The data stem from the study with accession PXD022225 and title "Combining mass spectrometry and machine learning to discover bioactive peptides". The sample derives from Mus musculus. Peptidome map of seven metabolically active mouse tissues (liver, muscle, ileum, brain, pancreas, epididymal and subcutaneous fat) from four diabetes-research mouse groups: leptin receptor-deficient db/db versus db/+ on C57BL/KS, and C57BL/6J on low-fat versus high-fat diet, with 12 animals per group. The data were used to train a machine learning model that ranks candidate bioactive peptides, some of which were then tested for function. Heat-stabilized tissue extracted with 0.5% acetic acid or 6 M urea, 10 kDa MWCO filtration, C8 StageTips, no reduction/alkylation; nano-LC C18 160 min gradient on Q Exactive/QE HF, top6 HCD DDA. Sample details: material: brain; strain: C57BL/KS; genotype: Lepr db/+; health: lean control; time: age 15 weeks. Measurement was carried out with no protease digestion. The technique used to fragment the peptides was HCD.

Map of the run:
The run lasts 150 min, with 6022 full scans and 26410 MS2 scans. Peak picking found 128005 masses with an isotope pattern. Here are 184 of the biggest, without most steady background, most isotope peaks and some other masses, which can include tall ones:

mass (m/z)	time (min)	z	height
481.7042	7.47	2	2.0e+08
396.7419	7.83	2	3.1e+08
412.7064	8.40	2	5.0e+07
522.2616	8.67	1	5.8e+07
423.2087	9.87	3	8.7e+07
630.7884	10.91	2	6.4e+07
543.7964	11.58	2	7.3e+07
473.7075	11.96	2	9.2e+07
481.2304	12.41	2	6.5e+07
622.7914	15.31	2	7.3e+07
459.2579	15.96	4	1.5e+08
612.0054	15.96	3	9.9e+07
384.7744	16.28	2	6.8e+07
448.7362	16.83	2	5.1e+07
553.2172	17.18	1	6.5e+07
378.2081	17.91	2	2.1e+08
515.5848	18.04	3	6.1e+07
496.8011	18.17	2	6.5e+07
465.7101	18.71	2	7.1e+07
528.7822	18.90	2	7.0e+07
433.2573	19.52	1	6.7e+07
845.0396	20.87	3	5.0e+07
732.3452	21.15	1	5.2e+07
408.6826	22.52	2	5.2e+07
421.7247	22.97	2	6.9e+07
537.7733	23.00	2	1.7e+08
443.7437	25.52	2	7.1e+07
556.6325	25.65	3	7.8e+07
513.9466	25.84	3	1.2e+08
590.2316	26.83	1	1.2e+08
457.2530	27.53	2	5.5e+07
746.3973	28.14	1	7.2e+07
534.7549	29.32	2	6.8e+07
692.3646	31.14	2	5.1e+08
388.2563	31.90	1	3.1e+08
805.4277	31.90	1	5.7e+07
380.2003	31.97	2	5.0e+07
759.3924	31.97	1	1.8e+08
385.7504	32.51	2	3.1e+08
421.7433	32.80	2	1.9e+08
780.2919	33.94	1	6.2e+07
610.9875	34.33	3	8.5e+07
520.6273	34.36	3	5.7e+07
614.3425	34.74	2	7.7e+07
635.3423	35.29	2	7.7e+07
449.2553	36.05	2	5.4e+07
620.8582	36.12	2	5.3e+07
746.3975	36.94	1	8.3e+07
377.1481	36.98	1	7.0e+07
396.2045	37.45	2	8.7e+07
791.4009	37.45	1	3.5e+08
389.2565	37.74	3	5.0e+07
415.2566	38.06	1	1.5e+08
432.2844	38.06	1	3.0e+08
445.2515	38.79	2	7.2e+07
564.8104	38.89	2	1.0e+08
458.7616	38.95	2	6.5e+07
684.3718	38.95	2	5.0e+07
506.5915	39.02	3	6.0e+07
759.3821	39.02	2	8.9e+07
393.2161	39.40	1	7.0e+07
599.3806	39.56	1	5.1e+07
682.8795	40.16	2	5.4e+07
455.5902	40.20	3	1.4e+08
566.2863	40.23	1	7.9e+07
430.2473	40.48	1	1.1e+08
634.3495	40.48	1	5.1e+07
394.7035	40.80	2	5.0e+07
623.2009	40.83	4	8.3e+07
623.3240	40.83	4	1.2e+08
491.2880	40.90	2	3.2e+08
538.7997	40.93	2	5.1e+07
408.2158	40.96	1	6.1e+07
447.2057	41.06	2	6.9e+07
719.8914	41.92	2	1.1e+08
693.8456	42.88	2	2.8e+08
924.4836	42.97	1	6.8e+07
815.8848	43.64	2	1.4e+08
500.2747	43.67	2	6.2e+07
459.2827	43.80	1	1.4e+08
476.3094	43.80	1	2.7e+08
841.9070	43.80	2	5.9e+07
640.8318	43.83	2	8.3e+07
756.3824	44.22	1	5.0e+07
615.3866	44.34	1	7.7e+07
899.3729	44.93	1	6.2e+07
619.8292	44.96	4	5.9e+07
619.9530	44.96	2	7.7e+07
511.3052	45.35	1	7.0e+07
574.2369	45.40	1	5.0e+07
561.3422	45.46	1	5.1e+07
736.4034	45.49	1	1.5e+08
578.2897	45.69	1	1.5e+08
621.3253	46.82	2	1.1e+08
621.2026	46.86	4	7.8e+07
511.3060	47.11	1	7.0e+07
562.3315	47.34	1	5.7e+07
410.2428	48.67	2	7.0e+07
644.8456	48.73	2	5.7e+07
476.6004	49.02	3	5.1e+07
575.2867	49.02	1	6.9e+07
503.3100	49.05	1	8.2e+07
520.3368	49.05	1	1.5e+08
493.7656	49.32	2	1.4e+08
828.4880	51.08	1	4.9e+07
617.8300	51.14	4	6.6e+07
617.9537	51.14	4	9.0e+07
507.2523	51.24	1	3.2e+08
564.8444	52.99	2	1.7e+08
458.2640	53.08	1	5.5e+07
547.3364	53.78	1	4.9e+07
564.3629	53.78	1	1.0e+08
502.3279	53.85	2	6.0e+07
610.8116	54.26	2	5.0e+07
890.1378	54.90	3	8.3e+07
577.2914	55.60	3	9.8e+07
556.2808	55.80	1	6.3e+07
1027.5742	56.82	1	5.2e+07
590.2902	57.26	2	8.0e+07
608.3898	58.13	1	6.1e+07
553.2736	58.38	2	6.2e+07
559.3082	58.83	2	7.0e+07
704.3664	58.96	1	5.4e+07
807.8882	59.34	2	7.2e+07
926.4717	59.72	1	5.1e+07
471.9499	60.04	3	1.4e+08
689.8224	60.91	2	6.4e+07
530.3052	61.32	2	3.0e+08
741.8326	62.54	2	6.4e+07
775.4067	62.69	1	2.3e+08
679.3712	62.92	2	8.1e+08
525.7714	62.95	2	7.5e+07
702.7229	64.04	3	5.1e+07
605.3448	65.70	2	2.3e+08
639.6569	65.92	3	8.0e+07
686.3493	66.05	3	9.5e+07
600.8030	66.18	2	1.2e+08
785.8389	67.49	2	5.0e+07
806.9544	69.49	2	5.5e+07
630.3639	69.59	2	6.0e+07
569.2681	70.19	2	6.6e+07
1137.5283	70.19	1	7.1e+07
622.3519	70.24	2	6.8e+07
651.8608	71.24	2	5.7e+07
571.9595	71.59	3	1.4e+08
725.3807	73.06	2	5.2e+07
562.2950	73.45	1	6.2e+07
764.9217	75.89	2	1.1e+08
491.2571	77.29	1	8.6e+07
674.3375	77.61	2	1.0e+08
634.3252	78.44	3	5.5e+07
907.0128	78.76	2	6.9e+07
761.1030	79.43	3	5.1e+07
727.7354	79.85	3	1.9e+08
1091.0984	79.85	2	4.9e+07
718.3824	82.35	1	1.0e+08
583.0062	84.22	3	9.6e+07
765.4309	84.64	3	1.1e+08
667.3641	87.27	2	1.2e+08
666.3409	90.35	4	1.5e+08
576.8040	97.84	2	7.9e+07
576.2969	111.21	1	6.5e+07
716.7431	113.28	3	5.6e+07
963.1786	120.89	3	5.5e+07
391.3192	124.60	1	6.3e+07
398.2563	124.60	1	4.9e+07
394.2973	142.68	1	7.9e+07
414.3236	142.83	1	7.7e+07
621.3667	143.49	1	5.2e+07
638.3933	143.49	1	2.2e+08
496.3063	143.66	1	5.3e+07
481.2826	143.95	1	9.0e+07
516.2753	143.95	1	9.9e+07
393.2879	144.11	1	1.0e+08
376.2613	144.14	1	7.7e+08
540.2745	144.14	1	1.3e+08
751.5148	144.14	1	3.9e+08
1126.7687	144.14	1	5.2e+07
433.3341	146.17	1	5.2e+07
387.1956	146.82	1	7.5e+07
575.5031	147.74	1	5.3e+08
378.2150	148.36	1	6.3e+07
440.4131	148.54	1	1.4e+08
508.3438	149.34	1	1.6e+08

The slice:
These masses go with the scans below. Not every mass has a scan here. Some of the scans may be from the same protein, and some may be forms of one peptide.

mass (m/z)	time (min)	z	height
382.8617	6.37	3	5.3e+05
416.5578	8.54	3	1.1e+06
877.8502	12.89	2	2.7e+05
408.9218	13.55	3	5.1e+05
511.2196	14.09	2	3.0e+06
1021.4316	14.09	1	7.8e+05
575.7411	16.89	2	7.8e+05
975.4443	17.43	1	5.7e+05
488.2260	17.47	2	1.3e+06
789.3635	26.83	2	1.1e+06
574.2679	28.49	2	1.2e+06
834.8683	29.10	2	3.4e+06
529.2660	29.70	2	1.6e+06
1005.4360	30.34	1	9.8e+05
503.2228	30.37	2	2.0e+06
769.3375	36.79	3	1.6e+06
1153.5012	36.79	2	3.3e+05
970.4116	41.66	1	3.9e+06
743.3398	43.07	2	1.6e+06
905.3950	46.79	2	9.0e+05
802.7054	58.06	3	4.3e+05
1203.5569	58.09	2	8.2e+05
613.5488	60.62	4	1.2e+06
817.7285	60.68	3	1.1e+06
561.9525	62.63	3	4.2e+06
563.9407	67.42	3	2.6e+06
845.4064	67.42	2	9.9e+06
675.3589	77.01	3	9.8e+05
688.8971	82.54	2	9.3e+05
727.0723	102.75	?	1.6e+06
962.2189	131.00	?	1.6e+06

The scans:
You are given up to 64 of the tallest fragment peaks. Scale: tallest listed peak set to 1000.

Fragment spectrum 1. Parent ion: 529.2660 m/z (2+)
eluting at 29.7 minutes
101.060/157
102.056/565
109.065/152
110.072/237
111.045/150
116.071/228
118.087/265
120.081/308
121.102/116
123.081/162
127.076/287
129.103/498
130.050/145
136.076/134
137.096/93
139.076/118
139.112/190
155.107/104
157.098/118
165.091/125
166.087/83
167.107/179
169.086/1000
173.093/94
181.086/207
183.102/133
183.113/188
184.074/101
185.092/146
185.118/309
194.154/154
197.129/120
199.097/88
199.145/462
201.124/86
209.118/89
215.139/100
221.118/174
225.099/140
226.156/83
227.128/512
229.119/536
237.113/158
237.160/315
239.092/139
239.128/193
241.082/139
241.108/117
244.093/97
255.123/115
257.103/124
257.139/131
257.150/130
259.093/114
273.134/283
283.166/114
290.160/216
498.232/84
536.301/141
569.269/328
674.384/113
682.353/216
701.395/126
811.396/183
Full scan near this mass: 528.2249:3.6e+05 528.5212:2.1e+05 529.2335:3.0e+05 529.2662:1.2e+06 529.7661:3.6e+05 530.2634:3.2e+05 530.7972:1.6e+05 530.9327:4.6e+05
Peptide call: SHTTAALEEV
How sure: secure, 99%
Source protein: Reticulon-3 (Rtn3, Q9ES97)
Assignments: 118.087: y1+ | 225.099: b2+ | 498.232: b5+ | 569.269: b6+ | 682.353: b7+ | 811.396: b8+ | 229.119: y2-H2O+ | 102.056: imm E | 110.072: imm H

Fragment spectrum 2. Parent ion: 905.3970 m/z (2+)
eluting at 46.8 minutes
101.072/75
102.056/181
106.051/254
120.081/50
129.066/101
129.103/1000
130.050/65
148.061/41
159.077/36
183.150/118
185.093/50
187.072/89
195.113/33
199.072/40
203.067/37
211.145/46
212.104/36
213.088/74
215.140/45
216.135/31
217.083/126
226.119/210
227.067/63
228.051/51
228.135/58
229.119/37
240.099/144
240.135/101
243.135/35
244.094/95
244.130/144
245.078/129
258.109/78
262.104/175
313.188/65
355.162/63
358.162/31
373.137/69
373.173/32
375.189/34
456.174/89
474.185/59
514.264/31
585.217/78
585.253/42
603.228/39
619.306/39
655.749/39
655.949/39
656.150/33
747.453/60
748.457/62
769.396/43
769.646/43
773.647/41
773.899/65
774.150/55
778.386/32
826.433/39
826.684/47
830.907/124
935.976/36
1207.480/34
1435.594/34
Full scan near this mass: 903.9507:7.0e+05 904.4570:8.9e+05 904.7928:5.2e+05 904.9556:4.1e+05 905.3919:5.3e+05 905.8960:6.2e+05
Peptide call: (+42.01)-SQDTEVDM(+15.99)KDVELNE
How sure: secure, 99%
Source protein: Amino acid transporter heavy chain SLC3A2 (Slc3a2, P10852)
Assignments: 148.061: y1+ | 262.104: y2+ | 375.189: y3+ | 130.050: b1+ | 258.109: b2+ | 373.137: b3+ | 474.185: b4+ | 603.228: b5+ | 1207.480: b10+ | 1435.594: b12+ | 244.094: y2-H2O+ | 245.078: y2-NH3+ | 358.162: y3-NH3+ | 240.099: b2-H2O+ | 456.174: b4-H2O+ | 585.217: b5-H2O+ | 102.056: a1+ | 101.072: imm Q

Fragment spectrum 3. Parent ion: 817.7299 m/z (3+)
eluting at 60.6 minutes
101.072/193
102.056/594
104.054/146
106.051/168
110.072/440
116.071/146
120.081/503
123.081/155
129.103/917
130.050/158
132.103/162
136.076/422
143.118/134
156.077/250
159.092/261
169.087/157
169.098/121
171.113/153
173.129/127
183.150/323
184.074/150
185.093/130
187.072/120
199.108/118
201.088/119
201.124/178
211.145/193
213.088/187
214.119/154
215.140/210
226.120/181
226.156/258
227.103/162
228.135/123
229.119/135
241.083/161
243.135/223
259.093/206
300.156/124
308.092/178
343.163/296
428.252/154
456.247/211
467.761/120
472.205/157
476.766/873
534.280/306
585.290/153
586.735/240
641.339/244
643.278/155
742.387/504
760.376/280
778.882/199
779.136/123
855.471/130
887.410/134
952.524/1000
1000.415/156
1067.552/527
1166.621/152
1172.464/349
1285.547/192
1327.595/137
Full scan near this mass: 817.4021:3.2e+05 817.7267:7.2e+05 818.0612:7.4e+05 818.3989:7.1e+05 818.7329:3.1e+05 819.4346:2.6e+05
Peptide call: GDPKEEEEEELVDPLTTVREH
How sure: probable, 90%
Source protein: Cytochrome b-c1 complex subunit 6, mitochondrial (Uqcrh, P99028)
Assignments: 156.077: y1+ | 641.339: y5+ | 742.387: y6+ | 855.471: y7+ | 952.524: y8+ | 476.766: y8++ | 1067.552: y9+ | 534.280: y9++ | 1166.621: y10+ | 760.376: y19+++ | 1172.464: b10+ | 586.735: b10++ | 1285.547: b11+ | 643.278: b11++ | 467.761: y8-H2O++ | 102.056: imm E | 110.072: imm H

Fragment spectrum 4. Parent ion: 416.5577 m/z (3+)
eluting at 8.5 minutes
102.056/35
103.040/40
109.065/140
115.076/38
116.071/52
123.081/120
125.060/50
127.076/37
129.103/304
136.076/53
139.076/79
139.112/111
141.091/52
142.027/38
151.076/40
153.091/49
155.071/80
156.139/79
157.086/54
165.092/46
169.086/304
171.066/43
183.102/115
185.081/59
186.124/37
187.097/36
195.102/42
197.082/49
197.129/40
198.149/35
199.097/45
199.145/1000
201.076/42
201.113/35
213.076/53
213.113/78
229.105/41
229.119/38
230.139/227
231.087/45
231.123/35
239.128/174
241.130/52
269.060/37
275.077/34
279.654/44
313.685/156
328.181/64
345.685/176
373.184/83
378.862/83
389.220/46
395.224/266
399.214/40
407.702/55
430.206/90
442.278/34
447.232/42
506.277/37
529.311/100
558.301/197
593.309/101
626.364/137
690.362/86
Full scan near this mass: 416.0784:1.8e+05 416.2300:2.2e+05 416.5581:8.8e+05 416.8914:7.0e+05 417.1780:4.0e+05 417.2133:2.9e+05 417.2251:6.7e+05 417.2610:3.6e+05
Peptide call: TRDGKPSARM(+15.99)L
How sure: secure, 99%
Source protein: Pyridoxine-5'-phosphate oxidase (Pnpo, Q91XF0)
Assignments: 506.277: y4+ | 593.309: y5+ | 690.362: y6+ | 345.685: y6++ | 373.184: b3+ | 187.097: b3++ | 430.206: b4+ | 558.301: b5+ | 279.654: b5++ | 328.181: b6++ | 442.278: y4-CH4SO+ | 529.311: y5-CH4SO+ | 626.364: y6-CH4SO+ | 313.685: y6-CH4SO++ | 241.130: b2-NH3+ | 395.224: prec-CH4SO+++

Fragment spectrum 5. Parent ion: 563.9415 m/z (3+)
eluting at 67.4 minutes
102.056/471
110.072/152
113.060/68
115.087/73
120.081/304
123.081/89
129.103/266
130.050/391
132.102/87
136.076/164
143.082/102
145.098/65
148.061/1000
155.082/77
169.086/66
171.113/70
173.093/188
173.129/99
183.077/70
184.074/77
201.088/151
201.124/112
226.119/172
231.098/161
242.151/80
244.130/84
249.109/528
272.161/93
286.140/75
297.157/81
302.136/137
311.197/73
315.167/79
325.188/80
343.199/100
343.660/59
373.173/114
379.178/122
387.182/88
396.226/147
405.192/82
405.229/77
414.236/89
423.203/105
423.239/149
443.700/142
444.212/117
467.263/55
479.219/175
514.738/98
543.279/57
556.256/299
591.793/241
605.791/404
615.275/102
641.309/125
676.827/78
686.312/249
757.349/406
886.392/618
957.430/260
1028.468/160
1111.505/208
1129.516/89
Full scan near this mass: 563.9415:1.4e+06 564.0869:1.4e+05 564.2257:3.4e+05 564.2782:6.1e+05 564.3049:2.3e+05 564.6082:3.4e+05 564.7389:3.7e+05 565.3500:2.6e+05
Peptide call: (+42.01)-SAEREAAEAATVAAATE
How sure: secure, 99%
Source protein: Synaptic vesicle membrane protein VAT-1 homolog (Vat1, Q62465)
Assignments: 148.061: y1+ | 249.109: y2+ | 130.050: b1+ | 201.088: b2+ | 615.275: b5+ | 686.312: b6+ | 343.660: b6++ | 757.349: b7+ | 379.178: b7++ | 886.392: b8+ | 443.700: b8++ | 957.430: b9+ | 479.219: b9++ | 1028.468: b10+ | 514.738: b10++ | 1129.516: b11+ | 231.098: y2-H2O+ | 373.173: y4-H2O+ | 444.212: y5-H2O+ | 543.279: y6-H2O+ | 183.077: b2-H2O+ | 1111.505: b11-H2O+ | 556.256: b11-H2O++ | 605.791: b12-H2O++ | 641.309: b13-H2O++ | 676.827: b14-H2O++ | 102.056: a1+ | 173.093: a2+ | 302.136: a3+ | 115.087: int AA-CO | 143.082: int AA | 171.113: int VA | 173.129: int TV-CO | 201.124: int TV | 226.119: int AAT-H2O | 242.151: int VAA | 244.130: int AAT | 272.161: int ATV | 315.167: int AAAT | 343.199: int AATV

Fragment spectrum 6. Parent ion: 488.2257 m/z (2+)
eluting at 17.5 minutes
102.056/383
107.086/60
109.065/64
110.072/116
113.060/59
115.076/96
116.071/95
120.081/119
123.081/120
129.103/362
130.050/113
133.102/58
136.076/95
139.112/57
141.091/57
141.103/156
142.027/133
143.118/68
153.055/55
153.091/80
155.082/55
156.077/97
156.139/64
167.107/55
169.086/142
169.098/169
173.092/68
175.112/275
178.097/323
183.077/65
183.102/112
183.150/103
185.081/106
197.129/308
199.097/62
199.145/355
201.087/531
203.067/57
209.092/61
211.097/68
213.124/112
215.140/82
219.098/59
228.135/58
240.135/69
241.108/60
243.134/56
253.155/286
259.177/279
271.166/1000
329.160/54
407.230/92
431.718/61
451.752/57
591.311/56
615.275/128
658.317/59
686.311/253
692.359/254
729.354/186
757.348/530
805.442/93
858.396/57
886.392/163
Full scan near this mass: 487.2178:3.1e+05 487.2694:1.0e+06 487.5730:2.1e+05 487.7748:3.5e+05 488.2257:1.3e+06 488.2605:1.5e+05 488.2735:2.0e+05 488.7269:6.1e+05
Compared with scan 5, the neutral mass is about 714.37 Da lighter. Recurring here: scan 5's b1+, b2+, b5+, b6+, b7+ and b8+.
Peptide call: (+42.01)-SAEREAAEA
How sure: probable, 90%
Source protein: Synaptic vesicle membrane protein VAT-1 homolog (Vat1, Q62465)
Assignments: 219.098: y2+ | 130.050: b1+ | 201.087: b2+ | 615.275: b5+ | 686.311: b6+ | 757.348: b7+ | 886.392: b8+ | 183.077: b2-H2O+ | 102.056: a1+ | 173.092: a2+ | 658.317: a6+ | 729.354: a7+ | 858.396: a8+

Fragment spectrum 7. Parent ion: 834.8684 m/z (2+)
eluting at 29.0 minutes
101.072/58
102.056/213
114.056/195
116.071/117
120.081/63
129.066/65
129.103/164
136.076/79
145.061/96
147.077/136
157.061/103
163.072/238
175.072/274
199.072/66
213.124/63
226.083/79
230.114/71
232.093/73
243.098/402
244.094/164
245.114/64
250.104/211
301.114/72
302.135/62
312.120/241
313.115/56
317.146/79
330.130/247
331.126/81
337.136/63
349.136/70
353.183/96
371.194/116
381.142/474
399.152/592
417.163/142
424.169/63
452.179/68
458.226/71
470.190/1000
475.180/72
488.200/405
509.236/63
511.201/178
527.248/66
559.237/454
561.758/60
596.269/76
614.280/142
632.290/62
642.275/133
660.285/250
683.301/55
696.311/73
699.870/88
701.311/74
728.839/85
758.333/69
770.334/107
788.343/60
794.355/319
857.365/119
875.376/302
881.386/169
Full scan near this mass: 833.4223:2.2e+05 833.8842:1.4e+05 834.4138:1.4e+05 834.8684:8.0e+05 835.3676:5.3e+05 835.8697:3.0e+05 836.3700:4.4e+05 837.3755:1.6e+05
Peptide call: (+42.01)-AESSAATQSPSVSSSSSG
How sure: secure, 99%
Source protein: Reticulon-3 (Rtn3, Q9ES97)
Assignments: 163.072: y2+ | 250.104: y3+ | 337.136: y4+ | 424.169: y5+ | 511.201: y6+ | 794.355: y9+ | 881.386: y10+ | 114.056: b1+ | 243.098: b2+ | 330.130: b3+ | 417.163: b4+ | 488.200: b5+ | 559.237: b6+ | 660.285: b7+ | 788.343: b8+ | 875.376: b9+ | 145.061: y2-H2O+ | 232.093: y3-H2O+ | 312.120: b3-H2O+ | 399.152: b4-H2O+ | 470.190: b5-H2O+ | 642.275: b7-H2O+ | 770.334: b8-H2O+ | 857.365: b9-H2O+ | 302.135: a3+ | 632.290: a7+ | 147.077: int SS-CO | 157.061: int SS-H2O | 175.072: int SS | 230.114: int TQ | 317.146: int TQS | 349.136: int SSSS | 371.194: int SPSV | 458.226: int PSVSS | 101.072: imm Q | 102.056: imm E

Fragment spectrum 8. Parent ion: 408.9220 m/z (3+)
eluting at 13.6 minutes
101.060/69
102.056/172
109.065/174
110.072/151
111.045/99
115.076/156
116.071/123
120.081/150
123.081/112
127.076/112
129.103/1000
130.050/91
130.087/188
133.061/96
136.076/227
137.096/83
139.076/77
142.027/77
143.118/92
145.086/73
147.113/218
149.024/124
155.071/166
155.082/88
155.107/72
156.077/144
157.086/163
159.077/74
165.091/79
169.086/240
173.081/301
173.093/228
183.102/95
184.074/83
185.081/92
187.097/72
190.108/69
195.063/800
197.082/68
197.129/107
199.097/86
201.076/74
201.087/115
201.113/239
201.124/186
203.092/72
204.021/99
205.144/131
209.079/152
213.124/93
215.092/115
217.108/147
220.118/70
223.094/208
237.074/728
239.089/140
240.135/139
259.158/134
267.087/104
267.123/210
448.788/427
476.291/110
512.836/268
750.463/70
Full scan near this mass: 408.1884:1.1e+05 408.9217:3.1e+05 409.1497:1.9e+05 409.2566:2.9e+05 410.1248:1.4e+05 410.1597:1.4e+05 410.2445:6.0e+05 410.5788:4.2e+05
Peptide call: AEKPLRNGLVK
How sure: probable, 90%
Source protein: Ceramide synthase 1 (Cers1, P27545)
Assignments: 147.113: y1+ | 448.788: y8++ | 512.836: y9++ | 201.087: b2+ | 129.103: y1-H2O+ | 130.087: y1-NH3+ | 173.093: a2+ | 102.056: imm E

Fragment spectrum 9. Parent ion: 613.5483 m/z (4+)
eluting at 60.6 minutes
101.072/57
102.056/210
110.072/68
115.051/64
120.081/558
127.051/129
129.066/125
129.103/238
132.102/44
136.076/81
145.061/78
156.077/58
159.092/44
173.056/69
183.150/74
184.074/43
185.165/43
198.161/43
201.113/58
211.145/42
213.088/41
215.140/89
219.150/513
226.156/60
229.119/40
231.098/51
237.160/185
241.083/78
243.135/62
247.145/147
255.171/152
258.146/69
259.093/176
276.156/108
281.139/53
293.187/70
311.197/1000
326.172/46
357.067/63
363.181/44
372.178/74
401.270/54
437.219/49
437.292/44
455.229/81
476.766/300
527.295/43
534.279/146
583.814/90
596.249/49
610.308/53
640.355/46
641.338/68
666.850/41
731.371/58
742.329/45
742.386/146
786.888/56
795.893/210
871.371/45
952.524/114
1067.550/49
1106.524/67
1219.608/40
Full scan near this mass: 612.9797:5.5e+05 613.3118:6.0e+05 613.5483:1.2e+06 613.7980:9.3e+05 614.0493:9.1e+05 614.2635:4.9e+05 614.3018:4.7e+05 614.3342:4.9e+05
Same neutral mass as scan 3, in a different charge state and at about the same time. Recurring here: scan 3's y1+, y5+, y6+, y8+, y8++, y9+ and y9++.
Peptide call: GDPKEEEEEELVDPLTTVREH
How sure: probable, 90%
Source protein: Cytochrome b-c1 complex subunit 6, mitochondrial (Uqcrh, P99028)
Assignments: 156.077: y1+ | 641.338: y5+ | 742.386: y6+ | 952.524: y8+ | 476.766: y8++ | 1067.550: y9+ | 534.279: y9++ | 583.814: y10++ | 640.355: y11++ | 173.056: b2+ | 363.181: y6-NH3++ | 145.061: a2+ | 102.056: imm E | 110.072: imm H

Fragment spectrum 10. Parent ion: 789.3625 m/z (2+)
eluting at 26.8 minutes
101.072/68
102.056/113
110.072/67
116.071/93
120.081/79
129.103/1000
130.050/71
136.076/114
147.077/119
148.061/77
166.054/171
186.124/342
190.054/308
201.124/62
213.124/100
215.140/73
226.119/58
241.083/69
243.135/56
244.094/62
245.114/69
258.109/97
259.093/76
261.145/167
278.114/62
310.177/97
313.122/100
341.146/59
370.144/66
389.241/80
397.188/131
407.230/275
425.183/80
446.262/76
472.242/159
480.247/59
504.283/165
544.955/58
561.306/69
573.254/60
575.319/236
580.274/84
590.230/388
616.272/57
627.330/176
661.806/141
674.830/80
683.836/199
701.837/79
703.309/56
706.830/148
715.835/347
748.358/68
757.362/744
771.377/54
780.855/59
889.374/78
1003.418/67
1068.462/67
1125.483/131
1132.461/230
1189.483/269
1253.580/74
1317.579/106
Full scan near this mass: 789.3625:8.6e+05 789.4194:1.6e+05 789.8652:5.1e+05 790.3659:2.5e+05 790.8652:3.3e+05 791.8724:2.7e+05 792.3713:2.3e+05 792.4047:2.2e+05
Peptide call: (+42.01)-M(+15.99)EEVRGENEGKLE
How sure: secure, 99%
Source protein: Transcription elongation factor A protein-like 3 (Tceal3, Q8R0A5)
Assignments: 148.061: y1+ | 261.145: y2+ | 389.241: y3+ | 446.262: y4+ | 190.054: b1+ | 703.309: b5+ | 889.374: b7+ | 1003.418: b8+ | 1132.461: b9+ | 1189.483: b10+ | 1317.579: b11+ | 715.835: b12++ | 130.050: y1-H2O+ | 243.135: y2-H2O+ | 1068.462: b9-CH4SO+ | 1125.483: b10-CH4SO+ | 1253.580: b11-CH4SO+ | 706.830: b12-H2O++ | 757.362: prec-CH4SO++ | 780.855: prec-NH3++ | 102.056: imm E

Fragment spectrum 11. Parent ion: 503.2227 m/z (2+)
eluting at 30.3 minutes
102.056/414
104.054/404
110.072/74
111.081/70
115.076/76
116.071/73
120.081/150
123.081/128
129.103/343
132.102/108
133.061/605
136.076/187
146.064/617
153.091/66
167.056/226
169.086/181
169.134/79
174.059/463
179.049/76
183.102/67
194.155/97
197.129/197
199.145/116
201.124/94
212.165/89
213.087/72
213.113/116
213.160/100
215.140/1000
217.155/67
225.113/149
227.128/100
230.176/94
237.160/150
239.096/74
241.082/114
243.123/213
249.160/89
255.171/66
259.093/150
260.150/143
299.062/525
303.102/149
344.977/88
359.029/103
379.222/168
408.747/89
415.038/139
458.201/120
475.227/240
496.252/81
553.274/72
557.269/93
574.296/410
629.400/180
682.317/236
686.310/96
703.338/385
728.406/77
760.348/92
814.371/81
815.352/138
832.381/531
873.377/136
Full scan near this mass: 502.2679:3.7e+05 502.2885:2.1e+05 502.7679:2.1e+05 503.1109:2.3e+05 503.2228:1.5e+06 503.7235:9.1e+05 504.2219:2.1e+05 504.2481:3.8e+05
Peptide call: (+42.01)-MEEVRGEN
How sure: secure, 99%
Source protein: Transcription elongation factor A protein-like 3 (Tceal3, Q8R0A5)
Assignments: 133.061: y1+ | 475.227: y4+ | 574.296: y5+ | 703.338: y6+ | 832.381: y7+ | 174.059: b1+ | 303.102: b2+ | 873.377: b7+ | 458.201: y4-NH3+ | 557.269: y5-NH3+ | 686.310: y6-NH3+ | 814.371: y7-H2O+ | 815.352: y7-NH3+ | 146.064: a1+ | 102.056: imm E | 104.054: imm M

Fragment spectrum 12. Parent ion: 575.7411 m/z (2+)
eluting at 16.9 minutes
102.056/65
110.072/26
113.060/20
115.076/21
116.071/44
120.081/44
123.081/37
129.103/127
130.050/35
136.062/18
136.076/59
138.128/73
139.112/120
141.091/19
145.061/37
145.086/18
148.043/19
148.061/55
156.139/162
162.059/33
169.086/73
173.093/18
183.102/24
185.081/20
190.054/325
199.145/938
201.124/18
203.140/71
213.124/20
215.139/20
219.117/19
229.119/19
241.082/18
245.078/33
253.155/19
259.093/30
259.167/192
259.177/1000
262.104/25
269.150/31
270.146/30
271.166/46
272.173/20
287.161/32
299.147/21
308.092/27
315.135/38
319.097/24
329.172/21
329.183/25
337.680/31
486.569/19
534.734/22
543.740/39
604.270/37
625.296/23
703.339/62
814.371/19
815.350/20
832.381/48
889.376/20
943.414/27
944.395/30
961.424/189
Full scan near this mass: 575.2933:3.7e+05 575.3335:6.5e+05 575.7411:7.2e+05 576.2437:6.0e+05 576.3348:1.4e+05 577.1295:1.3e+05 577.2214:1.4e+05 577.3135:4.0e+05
Relative to scan 10, the neutral mass is about 427.24 Da lighter. Recurring here: that scan's b1+, b7+ and y1+.
Peptide call: (+42.01)-M(+15.99)EEVRGENE
How sure: secure, 99%
Source protein: Transcription elongation factor A protein-like 3 (Tceal3, Q8R0A5)
Assignments: 148.061: y1+ | 262.104: y2+ | 604.270: y5+ | 703.339: y6+ | 832.381: y7+ | 961.424: y8+ | 190.054: b1+ | 319.097: b2+ | 889.376: b7+ | 130.050: y1-H2O+ | 245.078: y2-NH3+ | 814.371: y7-H2O+ | 815.350: y7-NH3+ | 943.414: y8-H2O+ | 944.395: y8-NH3+ | 162.059: a1+ | 543.740: prec-CH4SO++ | 102.056: imm E

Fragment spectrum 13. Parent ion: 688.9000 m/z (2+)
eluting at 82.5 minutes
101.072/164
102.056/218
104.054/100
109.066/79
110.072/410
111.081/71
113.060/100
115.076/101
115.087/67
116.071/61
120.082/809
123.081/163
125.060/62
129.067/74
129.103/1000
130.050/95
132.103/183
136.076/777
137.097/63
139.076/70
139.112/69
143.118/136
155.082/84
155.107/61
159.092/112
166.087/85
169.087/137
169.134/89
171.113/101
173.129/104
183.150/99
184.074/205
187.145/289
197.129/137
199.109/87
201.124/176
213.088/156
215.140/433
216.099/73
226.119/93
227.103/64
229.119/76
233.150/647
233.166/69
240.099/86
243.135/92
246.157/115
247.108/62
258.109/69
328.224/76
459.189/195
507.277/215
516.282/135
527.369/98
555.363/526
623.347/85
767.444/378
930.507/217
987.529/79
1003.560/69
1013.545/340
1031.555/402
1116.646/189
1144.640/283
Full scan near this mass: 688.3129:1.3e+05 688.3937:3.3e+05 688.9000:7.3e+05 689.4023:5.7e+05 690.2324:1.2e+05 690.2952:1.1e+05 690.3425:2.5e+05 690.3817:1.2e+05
Peptide call: RLTALPDYTLTL
How sure: secure, 98%
Source protein: Neuroligin-3 (Nlgn3, Q8BYM5)
Assignments: 132.103: y1+ | 233.150: y2+ | 555.363: b5+ | 767.444: b7+ | 930.507: b8+ | 1031.555: b9+ | 516.282: b9++ | 1144.640: b10+ | 623.347: b11++ | 215.140: y2-H2O+ | 328.224: y3-H2O+ | 1013.545: b9-H2O+ | 507.277: b9-H2O++ | 527.369: a5+ | 1003.560: a9+ | 1116.646: a10+ | 136.076: imm Y

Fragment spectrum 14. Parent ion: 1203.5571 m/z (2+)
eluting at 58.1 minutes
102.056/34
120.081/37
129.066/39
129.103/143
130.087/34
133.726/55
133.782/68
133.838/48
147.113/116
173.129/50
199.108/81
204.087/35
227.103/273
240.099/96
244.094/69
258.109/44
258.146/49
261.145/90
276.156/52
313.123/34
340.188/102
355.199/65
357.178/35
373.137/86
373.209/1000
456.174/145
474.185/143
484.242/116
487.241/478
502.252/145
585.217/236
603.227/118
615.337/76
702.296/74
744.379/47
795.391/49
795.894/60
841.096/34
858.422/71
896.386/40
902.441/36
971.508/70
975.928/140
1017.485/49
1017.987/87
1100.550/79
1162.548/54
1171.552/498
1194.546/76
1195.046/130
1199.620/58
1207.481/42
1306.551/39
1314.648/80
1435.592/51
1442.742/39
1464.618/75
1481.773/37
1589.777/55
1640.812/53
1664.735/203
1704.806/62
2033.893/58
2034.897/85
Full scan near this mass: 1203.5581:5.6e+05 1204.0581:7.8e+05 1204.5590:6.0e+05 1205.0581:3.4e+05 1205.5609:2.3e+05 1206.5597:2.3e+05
Against scan 2, this peptide measures about 596.32 Da heavier. The peaks in common include that scan's b2+, b3+, b4+, b5+, b10+ and b12+. Moved by the same mass: that scan's y1+ to 744.379 (y6+ here), y2+ to 858.422 (y7+ here), y3+ to 971.508 (y8+ here).
Peptide call: (+42.01)-SQDTEVDM(+15.99)KDVELNELEPEK
How sure: secure, 99%
Source protein: Amino acid transporter heavy chain SLC3A2 (Slc3a2, P10852)
Assignments: 147.113: y1+ | 276.156: y2+ | 373.209: y3+ | 502.252: y4+ | 615.337: y5+ | 744.379: y6+ | 858.422: y7+ | 971.508: y8+ | 1100.550: y9+ | 1199.620: y10+ | 1314.648: y11+ | 1442.742: y12+ | 1589.777: y13+ | 795.391: y13++ | 1704.806: y14+ | 902.441: y15++ | 1017.485: y17++ | 258.109: b2+ | 373.137: b3+ | 474.185: b4+ | 603.227: b5+ | 702.296: b6+ | 1207.481: b10+ | 1306.551: b11+ | 1435.592: b12+ | 896.386: b15++ | 2033.893: b17+ | 129.103: y1-H2O+ | 130.087: y1-NH3+ | 258.146: y2-H2O+ | 355.199: y3-H2O+ | 484.242: y4-H2O+ | 1640.812: y14-CH4SO+ | 240.099: b2-H2O+ | 456.174: b4-H2O+ | 585.217: b5-H2O+ | 102.056: a1+ | 1171.552: prec-CH4SO++ | 1194.546: prec-H2O++ | 1195.046: prec-NH3++ | 199.108: int EP-CO | 227.103: int EP | 244.094: int QD | 340.188: int LEP | 357.178: int ELN | 795.894: y13++ 13C | 1017.987: y17++ 13C | 2034.897: b17+ 13C

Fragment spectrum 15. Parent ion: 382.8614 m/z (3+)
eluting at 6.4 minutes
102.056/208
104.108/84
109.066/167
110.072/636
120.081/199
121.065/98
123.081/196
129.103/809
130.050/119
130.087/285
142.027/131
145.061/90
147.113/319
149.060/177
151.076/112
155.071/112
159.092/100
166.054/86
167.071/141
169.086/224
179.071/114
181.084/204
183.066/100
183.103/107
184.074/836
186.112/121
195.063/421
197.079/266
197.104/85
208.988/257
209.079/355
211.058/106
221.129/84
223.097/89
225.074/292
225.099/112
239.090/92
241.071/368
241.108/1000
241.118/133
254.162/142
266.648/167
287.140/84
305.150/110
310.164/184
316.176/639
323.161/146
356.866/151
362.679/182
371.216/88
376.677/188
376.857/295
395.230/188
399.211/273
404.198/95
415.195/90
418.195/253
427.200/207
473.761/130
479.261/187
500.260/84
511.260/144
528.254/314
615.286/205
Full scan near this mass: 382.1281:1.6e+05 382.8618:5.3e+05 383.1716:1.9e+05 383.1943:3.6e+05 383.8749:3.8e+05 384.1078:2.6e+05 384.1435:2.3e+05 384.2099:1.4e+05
Peptide call: GRGGAESHTFK
How sure: secure, 99%
Source protein: Cysteine-rich protein 1 (Crip1, P63254)
Assignments: 147.113: y1+ | 395.230: y3+ | 266.648: y4++ | 310.164: y5++ | 399.211: b5+ | 528.254: b6+ | 615.286: b7+ | 376.677: b8++ | 427.200: b9++ | 129.103: y1-H2O+ | 130.087: y1-NH3+ | 197.104: b2-NH3+ | 418.195: b9-H2O++ | 371.216: a5+ | 500.260: a6+ | 376.857: prec-H2O+++ | 102.056: imm E | 110.072: imm H | 120.081: imm F

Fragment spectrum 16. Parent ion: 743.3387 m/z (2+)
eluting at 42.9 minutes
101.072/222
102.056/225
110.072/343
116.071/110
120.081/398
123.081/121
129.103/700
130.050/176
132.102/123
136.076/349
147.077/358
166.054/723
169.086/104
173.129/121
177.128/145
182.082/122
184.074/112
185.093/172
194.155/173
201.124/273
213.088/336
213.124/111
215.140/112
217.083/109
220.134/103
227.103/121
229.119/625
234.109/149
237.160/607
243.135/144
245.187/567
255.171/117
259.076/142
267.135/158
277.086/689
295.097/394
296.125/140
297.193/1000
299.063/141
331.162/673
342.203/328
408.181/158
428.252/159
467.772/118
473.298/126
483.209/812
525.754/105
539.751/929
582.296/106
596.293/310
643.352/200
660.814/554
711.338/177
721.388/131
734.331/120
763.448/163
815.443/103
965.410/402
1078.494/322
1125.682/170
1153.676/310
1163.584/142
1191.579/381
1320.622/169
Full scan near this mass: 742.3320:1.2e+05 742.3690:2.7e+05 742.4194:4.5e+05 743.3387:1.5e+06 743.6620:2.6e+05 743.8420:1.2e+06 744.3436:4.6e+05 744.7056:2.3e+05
Peptide call: HGDRESPADLLEM(+15.99)
How sure: probable, 90%
Source protein: Reticulon-3 (Rtn3, Q9ES97)
Assignments: 166.054: y1+ | 295.097: y2+ | 408.181: y3+ | 965.410: b9+ | 483.209: b9++ | 1078.494: b10+ | 539.751: b10++ | 1191.579: b11+ | 596.293: b11++ | 1320.622: b12+ | 660.814: b12++ | 277.086: y2-H2O+ | 1163.584: a11+ | 711.338: prec-CH4SO++ | 734.331: prec-H2O++ | 342.203: int DLL | 102.056: imm E | 110.072: imm H

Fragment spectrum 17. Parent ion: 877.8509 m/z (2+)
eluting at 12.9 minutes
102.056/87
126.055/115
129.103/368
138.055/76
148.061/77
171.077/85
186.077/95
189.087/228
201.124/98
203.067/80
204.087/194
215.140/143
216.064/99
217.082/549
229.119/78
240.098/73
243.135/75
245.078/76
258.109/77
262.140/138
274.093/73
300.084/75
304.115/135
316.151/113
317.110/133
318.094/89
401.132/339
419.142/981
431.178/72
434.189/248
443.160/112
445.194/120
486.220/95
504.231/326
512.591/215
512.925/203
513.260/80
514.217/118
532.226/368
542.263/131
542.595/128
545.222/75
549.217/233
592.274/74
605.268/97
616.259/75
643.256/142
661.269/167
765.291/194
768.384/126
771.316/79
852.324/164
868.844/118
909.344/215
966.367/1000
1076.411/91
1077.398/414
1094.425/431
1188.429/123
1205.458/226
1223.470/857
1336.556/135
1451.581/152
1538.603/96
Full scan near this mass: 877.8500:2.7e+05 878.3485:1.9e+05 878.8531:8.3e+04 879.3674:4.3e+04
Peptide call: TDSDIEQGGSSEDGDKD
How sure: secure, 99%
Source protein: Serine/threonine-protein kinase LMTK2 (Lmtk2, Q3TYD6)
Assignments: 262.140: y2+ | 434.189: y4+ | 549.217: y5+ | 765.291: y7+ | 852.324: y8+ | 909.344: y9+ | 966.367: y10+ | 1094.425: y11+ | 1223.470: y12+ | 1336.556: y13+ | 1451.581: y14+ | 1538.603: y15+ | 217.082: b2+ | 304.115: b3+ | 419.142: b4+ | 532.226: b5+ | 661.269: b6+ | 1076.411: y11-H2O+ | 1077.398: y11-NH3+ | 1205.458: y12-H2O+ | 401.132: b4-H2O+ | 514.217: b5-H2O+ | 643.256: b6-H2O+ | 771.316: b7-H2O+ | 189.087: a2+ | 504.231: a5+ | 868.844: prec-H2O++ | 201.124: int DI-CO | 203.067: int DS | 215.140: int IE-CO | 229.119: int DI | 240.098: int EQ-H2O | 243.135: int IE | 245.078: int ED | 258.109: int EQ | 300.084: int DSD-H2O | 316.151: int SDI | 318.094: int DSD | 431.178: int DSDI | 445.194: int SDIE | 486.220: int DIEQ | 102.056: imm E

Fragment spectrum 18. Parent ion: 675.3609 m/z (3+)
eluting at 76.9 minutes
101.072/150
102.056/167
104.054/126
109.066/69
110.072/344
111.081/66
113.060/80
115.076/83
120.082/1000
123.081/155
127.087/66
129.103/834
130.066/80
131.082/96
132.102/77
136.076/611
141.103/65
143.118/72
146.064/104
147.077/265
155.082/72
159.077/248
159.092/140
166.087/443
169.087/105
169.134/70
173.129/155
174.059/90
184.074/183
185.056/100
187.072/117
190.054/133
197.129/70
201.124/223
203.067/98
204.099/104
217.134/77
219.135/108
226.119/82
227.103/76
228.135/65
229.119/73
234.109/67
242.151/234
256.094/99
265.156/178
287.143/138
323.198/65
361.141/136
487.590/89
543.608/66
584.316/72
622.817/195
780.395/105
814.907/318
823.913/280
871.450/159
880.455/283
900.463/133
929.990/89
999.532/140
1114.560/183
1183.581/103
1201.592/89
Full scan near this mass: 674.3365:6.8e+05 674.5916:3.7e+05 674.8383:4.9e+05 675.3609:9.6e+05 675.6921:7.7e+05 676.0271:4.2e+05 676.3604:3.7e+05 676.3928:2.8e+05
Peptide call: ESRKGKELDSNPFASLVF
How sure: probable, 90%
Source protein: Pyridoxine-5'-phosphate oxidase (Pnpo, Q91XF0)
Assignments: 166.087: y1+ | 265.156: y2+ | 622.817: b11++ | 780.395: b14++ | 823.913: b15++ | 880.455: b16++ | 929.990: b17++ | 814.907: b15-H2O++ | 871.450: b16-H2O++ | 102.056: a1+ | 120.082: imm F

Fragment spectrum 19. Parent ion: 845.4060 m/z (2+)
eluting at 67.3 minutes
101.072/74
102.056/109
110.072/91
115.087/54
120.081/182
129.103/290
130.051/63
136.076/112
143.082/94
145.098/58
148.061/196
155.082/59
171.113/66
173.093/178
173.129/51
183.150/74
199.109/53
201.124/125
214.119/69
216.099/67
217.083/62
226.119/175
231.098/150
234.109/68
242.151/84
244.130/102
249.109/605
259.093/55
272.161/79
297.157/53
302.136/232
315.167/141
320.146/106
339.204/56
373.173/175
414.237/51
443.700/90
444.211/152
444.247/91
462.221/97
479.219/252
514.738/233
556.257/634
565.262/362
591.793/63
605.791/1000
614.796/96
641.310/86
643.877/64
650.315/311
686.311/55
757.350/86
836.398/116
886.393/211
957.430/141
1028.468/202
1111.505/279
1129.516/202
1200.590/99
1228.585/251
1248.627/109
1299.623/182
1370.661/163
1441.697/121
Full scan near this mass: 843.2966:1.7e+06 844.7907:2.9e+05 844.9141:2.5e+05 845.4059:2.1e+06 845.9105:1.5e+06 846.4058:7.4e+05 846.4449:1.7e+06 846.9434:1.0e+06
Same neutral mass as scan 5, in a different charge state and at about the same time. Shared peaks include scan 5's b8++, b9+, b9++, b10+, b10++, b11+, y1+ and y2+.
Peptide call: (+42.01)-SAEREAAEAATVAAATE
How sure: secure, 99%
Source protein: Synaptic vesicle membrane protein VAT-1 homolog (Vat1, Q62465)
Assignments: 148.061: y1+ | 249.109: y2+ | 320.146: y3+ | 462.221: y5+ | 130.051: b1+ | 686.311: b6+ | 757.350: b7+ | 886.393: b8+ | 443.700: b8++ | 957.430: b9+ | 479.219: b9++ | 1028.468: b10+ | 514.738: b10++ | 1129.516: b11+ | 565.262: b11++ | 1228.585: b12+ | 614.796: b12++ | 1299.623: b13+ | 650.315: b13++ | 1370.661: b14+ | 1441.697: b15+ | 231.098: y2-H2O+ | 373.173: y4-H2O+ | 444.211: y5-H2O+ | 1111.505: b11-H2O+ | 556.257: b11-H2O++ | 605.791: b12-H2O++ | 641.310: b13-H2O++ | 102.056: a1+ | 173.093: a2+ | 302.136: a3+ | 1200.590: a12+ | 836.398: prec-H2O++ | 115.087: int AA-CO | 143.082: int AA | 171.113: int VA | 173.129: int TV-CO | 201.124: int TV | 214.119: int AAA | 226.119: int AAT-H2O | 242.151: int VAA | 244.130: int AAT | 272.161: int ATV | 315.167: int AAAT

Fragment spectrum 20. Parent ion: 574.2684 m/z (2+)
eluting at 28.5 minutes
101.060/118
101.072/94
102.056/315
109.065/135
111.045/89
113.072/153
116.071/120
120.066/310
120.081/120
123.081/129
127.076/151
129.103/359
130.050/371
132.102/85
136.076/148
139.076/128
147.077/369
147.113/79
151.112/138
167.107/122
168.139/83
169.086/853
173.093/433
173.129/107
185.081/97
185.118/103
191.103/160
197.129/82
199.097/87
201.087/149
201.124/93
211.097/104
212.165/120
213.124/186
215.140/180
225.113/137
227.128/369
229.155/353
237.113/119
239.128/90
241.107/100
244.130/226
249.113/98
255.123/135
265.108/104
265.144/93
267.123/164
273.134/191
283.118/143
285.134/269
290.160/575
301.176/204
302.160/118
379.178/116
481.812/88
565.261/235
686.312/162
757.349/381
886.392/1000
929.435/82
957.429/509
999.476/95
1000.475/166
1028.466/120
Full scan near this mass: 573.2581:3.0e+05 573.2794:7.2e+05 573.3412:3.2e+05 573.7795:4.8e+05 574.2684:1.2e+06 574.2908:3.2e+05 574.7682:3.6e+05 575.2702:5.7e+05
Against scan 6, this peptide measures about 172.09 Da heavier. The peaks in common include scan 6's b1+, b2+, b6+, b7+ and b8+.
Peptide call: (+42.01)-SAEREAAEAAT
How sure: secure, 99%
Source protein: Synaptic vesicle membrane protein VAT-1 homolog (Vat1, Q62465)
Assignments: 120.066: y1+ | 191.103: y2+ | 130.050: b1+ | 201.087: b2+ | 686.312: b6+ | 757.349: b7+ | 379.178: b7++ | 886.392: b8+ | 957.429: b9+ | 1028.466: b10+ | 244.130: y3-H2O+ | 929.435: y9-H2O+ | 1000.475: y10-H2O+ | 102.056: a1+ | 173.093: a2+ | 565.261: prec-H2O++

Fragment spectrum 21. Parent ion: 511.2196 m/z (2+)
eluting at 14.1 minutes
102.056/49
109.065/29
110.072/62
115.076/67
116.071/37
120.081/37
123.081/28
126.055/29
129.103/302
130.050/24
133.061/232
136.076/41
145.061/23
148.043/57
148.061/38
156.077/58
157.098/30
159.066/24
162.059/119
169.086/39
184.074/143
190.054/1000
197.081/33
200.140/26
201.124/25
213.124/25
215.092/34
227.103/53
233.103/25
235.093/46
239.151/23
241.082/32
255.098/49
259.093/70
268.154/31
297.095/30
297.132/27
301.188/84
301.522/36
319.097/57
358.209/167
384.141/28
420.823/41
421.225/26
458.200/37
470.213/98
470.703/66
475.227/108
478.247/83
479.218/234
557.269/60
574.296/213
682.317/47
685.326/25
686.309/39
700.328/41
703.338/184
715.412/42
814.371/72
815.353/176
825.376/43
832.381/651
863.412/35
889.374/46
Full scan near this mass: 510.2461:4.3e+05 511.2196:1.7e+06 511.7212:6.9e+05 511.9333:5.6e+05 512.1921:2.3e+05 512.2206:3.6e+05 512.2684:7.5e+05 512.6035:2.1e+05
Relative to scan 11, this peptide measures about 15.99 Da heavier. Recurring here: scan 11's y1+, y4+, y5+, y6+ and y7+. Moved by the same mass: scan 11's b1+ to 190.054, b2+ to 319.097, b7+ to 889.374.
Peptide call: (+42.01)-M(+15.99)EEVRGEN
How sure: secure, 99%
Source protein: Transcription elongation factor A protein-like 3 (Tceal3, Q8R0A5)
Assignments: 133.061: y1+ | 475.227: y4+ | 574.296: y5+ | 703.338: y6+ | 832.381: y7+ | 190.054: b1+ | 319.097: b2+ | 889.374: b7+ | 458.200: y4-NH3+ | 557.269: y5-NH3+ | 685.326: y6-H2O+ | 686.309: y6-NH3+ | 814.371: y7-H2O+ | 815.353: y7-NH3+ | 255.098: b2-CH4SO+ | 384.141: b3-CH4SO+ | 825.376: b7-CH4SO+ | 162.059: a1+ | 479.218: prec-CH4SO++ | 241.082: int EE-H2O | 259.093: int EE | 102.056: imm E

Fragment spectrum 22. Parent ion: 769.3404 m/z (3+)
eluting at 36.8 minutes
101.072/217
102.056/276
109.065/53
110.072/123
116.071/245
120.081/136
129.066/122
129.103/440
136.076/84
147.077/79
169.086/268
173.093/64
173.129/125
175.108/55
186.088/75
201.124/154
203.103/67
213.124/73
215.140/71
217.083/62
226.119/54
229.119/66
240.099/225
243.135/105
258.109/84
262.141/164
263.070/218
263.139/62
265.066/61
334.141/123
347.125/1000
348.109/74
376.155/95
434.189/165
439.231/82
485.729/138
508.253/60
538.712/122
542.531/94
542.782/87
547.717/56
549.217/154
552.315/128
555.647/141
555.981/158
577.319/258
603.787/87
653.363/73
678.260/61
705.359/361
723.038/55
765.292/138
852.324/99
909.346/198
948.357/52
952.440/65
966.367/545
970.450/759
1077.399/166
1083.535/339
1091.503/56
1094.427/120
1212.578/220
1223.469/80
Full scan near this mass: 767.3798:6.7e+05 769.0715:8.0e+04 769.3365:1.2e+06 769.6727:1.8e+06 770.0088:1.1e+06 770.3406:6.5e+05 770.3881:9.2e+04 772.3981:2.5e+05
Against scan 17, the neutral mass is about 551.31 Da heavier. Shared peaks include that scan's y4+, y5+, y7+, y8+, y9+, y10+, y11+ and y12+. Moved by the same mass: that scan's b4+ to 970.450 (b9+ here), b5+ to 1083.535 (b10+ here), b6+ to 1212.578 (b11+ here).
Peptide call: SLTHLTDSDIEQGGSSEDGDKD
How sure: secure, 99%
Source protein: Serine/threonine-protein kinase LMTK2 (Lmtk2, Q3TYD6)
Assignments: 262.141: y2+ | 434.189: y4+ | 549.217: y5+ | 678.260: y6+ | 765.292: y7+ | 852.324: y8+ | 909.346: y9+ | 966.367: y10+ | 1094.427: y11+ | 547.717: y11++ | 1223.469: y12+ | 201.124: b2+ | 439.231: b4+ | 552.315: b5+ | 653.363: b6+ | 970.450: b9+ | 485.729: b9++ | 1083.535: b10+ | 1212.578: b11+ | 948.357: y10-H2O+ | 1077.399: y11-NH3+ | 538.712: y11-H2O++ | 952.440: b9-H2O+ | 173.129: a2+ | 186.088: int QG | 215.140: int LT | 217.083: int TD | 229.119: int DI | 240.099: int EQ-H2O | 243.135: int IE | 258.109: int EQ | 101.072: imm Q | 102.056: imm E | 110.072: imm H

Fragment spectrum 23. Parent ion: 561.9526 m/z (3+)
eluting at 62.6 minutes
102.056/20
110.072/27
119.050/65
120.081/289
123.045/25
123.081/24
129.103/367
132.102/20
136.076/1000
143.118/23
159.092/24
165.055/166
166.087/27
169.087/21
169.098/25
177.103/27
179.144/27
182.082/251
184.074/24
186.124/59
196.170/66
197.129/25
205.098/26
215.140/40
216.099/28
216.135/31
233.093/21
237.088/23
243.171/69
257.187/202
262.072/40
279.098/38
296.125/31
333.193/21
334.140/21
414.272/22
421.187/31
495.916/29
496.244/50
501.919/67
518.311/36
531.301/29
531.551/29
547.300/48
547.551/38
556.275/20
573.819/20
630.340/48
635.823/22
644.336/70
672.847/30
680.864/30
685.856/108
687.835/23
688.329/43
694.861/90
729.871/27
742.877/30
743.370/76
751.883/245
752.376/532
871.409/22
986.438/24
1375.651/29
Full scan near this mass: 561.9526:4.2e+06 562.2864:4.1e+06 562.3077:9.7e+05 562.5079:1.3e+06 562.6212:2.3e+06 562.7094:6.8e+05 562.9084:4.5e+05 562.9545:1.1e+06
Peptide call: KGFGKDGFRFFTNY
How sure: probable, 90%
Source protein: Pyridoxine-5'-phosphate oxidase (Pnpo, Q91XF0)
Assignments: 182.082: y1+ | 296.125: y2+ | 186.124: b2+ | 333.193: b3+ | 518.311: b5+ | 644.336: b11++ | 694.861: b12++ | 751.883: b13++ | 279.098: y2-NH3+ | 169.098: b2-NH3+ | 635.823: b11-NH3++ | 685.856: b12-H2O++ | 742.877: b13-H2O++ | 743.370: b13-NH3++ | 556.275: prec-NH3+++ | 177.103: int GF-CO | 205.098: int GF | 216.099: int TN | 120.081: imm F | 136.076: imm Y

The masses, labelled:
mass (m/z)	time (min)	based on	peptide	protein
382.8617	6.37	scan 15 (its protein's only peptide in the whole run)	GRGGAESHTFK	Crip1 (rests on one peptide)
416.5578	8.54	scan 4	TRDGKPSARM(+15.99)L	Pnpo
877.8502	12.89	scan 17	TDSDIEQGGSSEDGDKD	Lmtk2
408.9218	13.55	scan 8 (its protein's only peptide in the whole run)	AEKPLRNGLVK	Cers1 (rests on one peptide)
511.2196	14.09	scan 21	(+42.01)-M(+15.99)EEVRGEN	Tceal3
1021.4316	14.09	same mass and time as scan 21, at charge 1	(+42.01)-M(+15.99)EEVRGEN	Tceal3
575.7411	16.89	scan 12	(+42.01)-M(+15.99)EEVRGENE	Tceal3
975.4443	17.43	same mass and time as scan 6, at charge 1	(+42.01)-SAEREAAEA	Vat1
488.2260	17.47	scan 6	(+42.01)-SAEREAAEA	Vat1
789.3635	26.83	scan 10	(+42.01)-M(+15.99)EEVRGENEGKLE	Tceal3
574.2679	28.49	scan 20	(+42.01)-SAEREAAEAAT	Vat1
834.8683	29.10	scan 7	(+42.01)-AESSAATQSPSVSSSSSG	Rtn3
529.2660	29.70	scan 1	SHTTAALEEV	Rtn3
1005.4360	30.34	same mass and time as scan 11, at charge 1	(+42.01)-MEEVRGEN	Tceal3
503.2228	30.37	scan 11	(+42.01)-MEEVRGEN	Tceal3
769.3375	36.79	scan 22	SLTHLTDSDIEQGGSSEDGDKD	Lmtk2
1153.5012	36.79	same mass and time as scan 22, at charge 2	SLTHLTDSDIEQGGSSEDGDKD	Lmtk2
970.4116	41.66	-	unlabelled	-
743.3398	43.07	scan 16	HGDRESPADLLEM(+15.99)	Rtn3
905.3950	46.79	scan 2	(+42.01)-SQDTEVDM(+15.99)KDVELNE	Slc3a2
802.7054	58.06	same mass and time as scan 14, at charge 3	(+42.01)-SQDTEVDM(+15.99)KDVELNELEPEK	Slc3a2
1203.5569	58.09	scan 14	(+42.01)-SQDTEVDM(+15.99)KDVELNELEPEK	Slc3a2
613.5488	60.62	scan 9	GDPKEEEEEELVDPLTTVREH	Uqcrh
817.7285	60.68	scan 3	GDPKEEEEEELVDPLTTVREH	Uqcrh
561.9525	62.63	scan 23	KGFGKDGFRFFTNY	Pnpo
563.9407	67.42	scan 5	(+42.01)-SAEREAAEAATVAAATE	Vat1
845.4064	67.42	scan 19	(+42.01)-SAEREAAEAATVAAATE	Vat1
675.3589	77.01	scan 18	ESRKGKELDSNPFASLVF	Pnpo
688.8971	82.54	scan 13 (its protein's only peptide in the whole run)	RLTALPDYTLTL	Nlgn3 (rests on one peptide)
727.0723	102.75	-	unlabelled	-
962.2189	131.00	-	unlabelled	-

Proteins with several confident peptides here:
- Scans 1, 7 and 16: 3 peptides of Reticulon-3 (Rtn3, Q9ES97). These scans cover residues 2-19, 265-277 and 303-312 of its 964 residues.
- Scans 2 and 14: 2 peptides of Amino acid transporter heavy chain SLC3A2 (Slc3a2, P10852). These scans cover residues 2-21 of its 526 residues.
- Scans 4, 18 and 23: 3 peptides of Pyridoxine-5'-phosphate oxidase (Pnpo, Q91XF0). These scans cover residues 87-97 and 100-131 of its 261 residues.
- Scans 5, 6, 19 and 20: 3 peptides of Synaptic vesicle membrane protein VAT-1 homolog (Vat1, Q62465). These scans cover residues 2-18 of its 406 residues.
- Scans 10, 11, 12 and 21: 3 peptides of Transcription elongation factor A protein-like 3 (Tceal3, Q8R0A5). These scans cover residues 1-13 of its 200 residues.
- Scans 17 and 22: 2 peptides of Serine/threonine-protein kinase LMTK2 (Lmtk2, Q3TYD6). These scans cover residues 1450-1471 of its 1471 residues.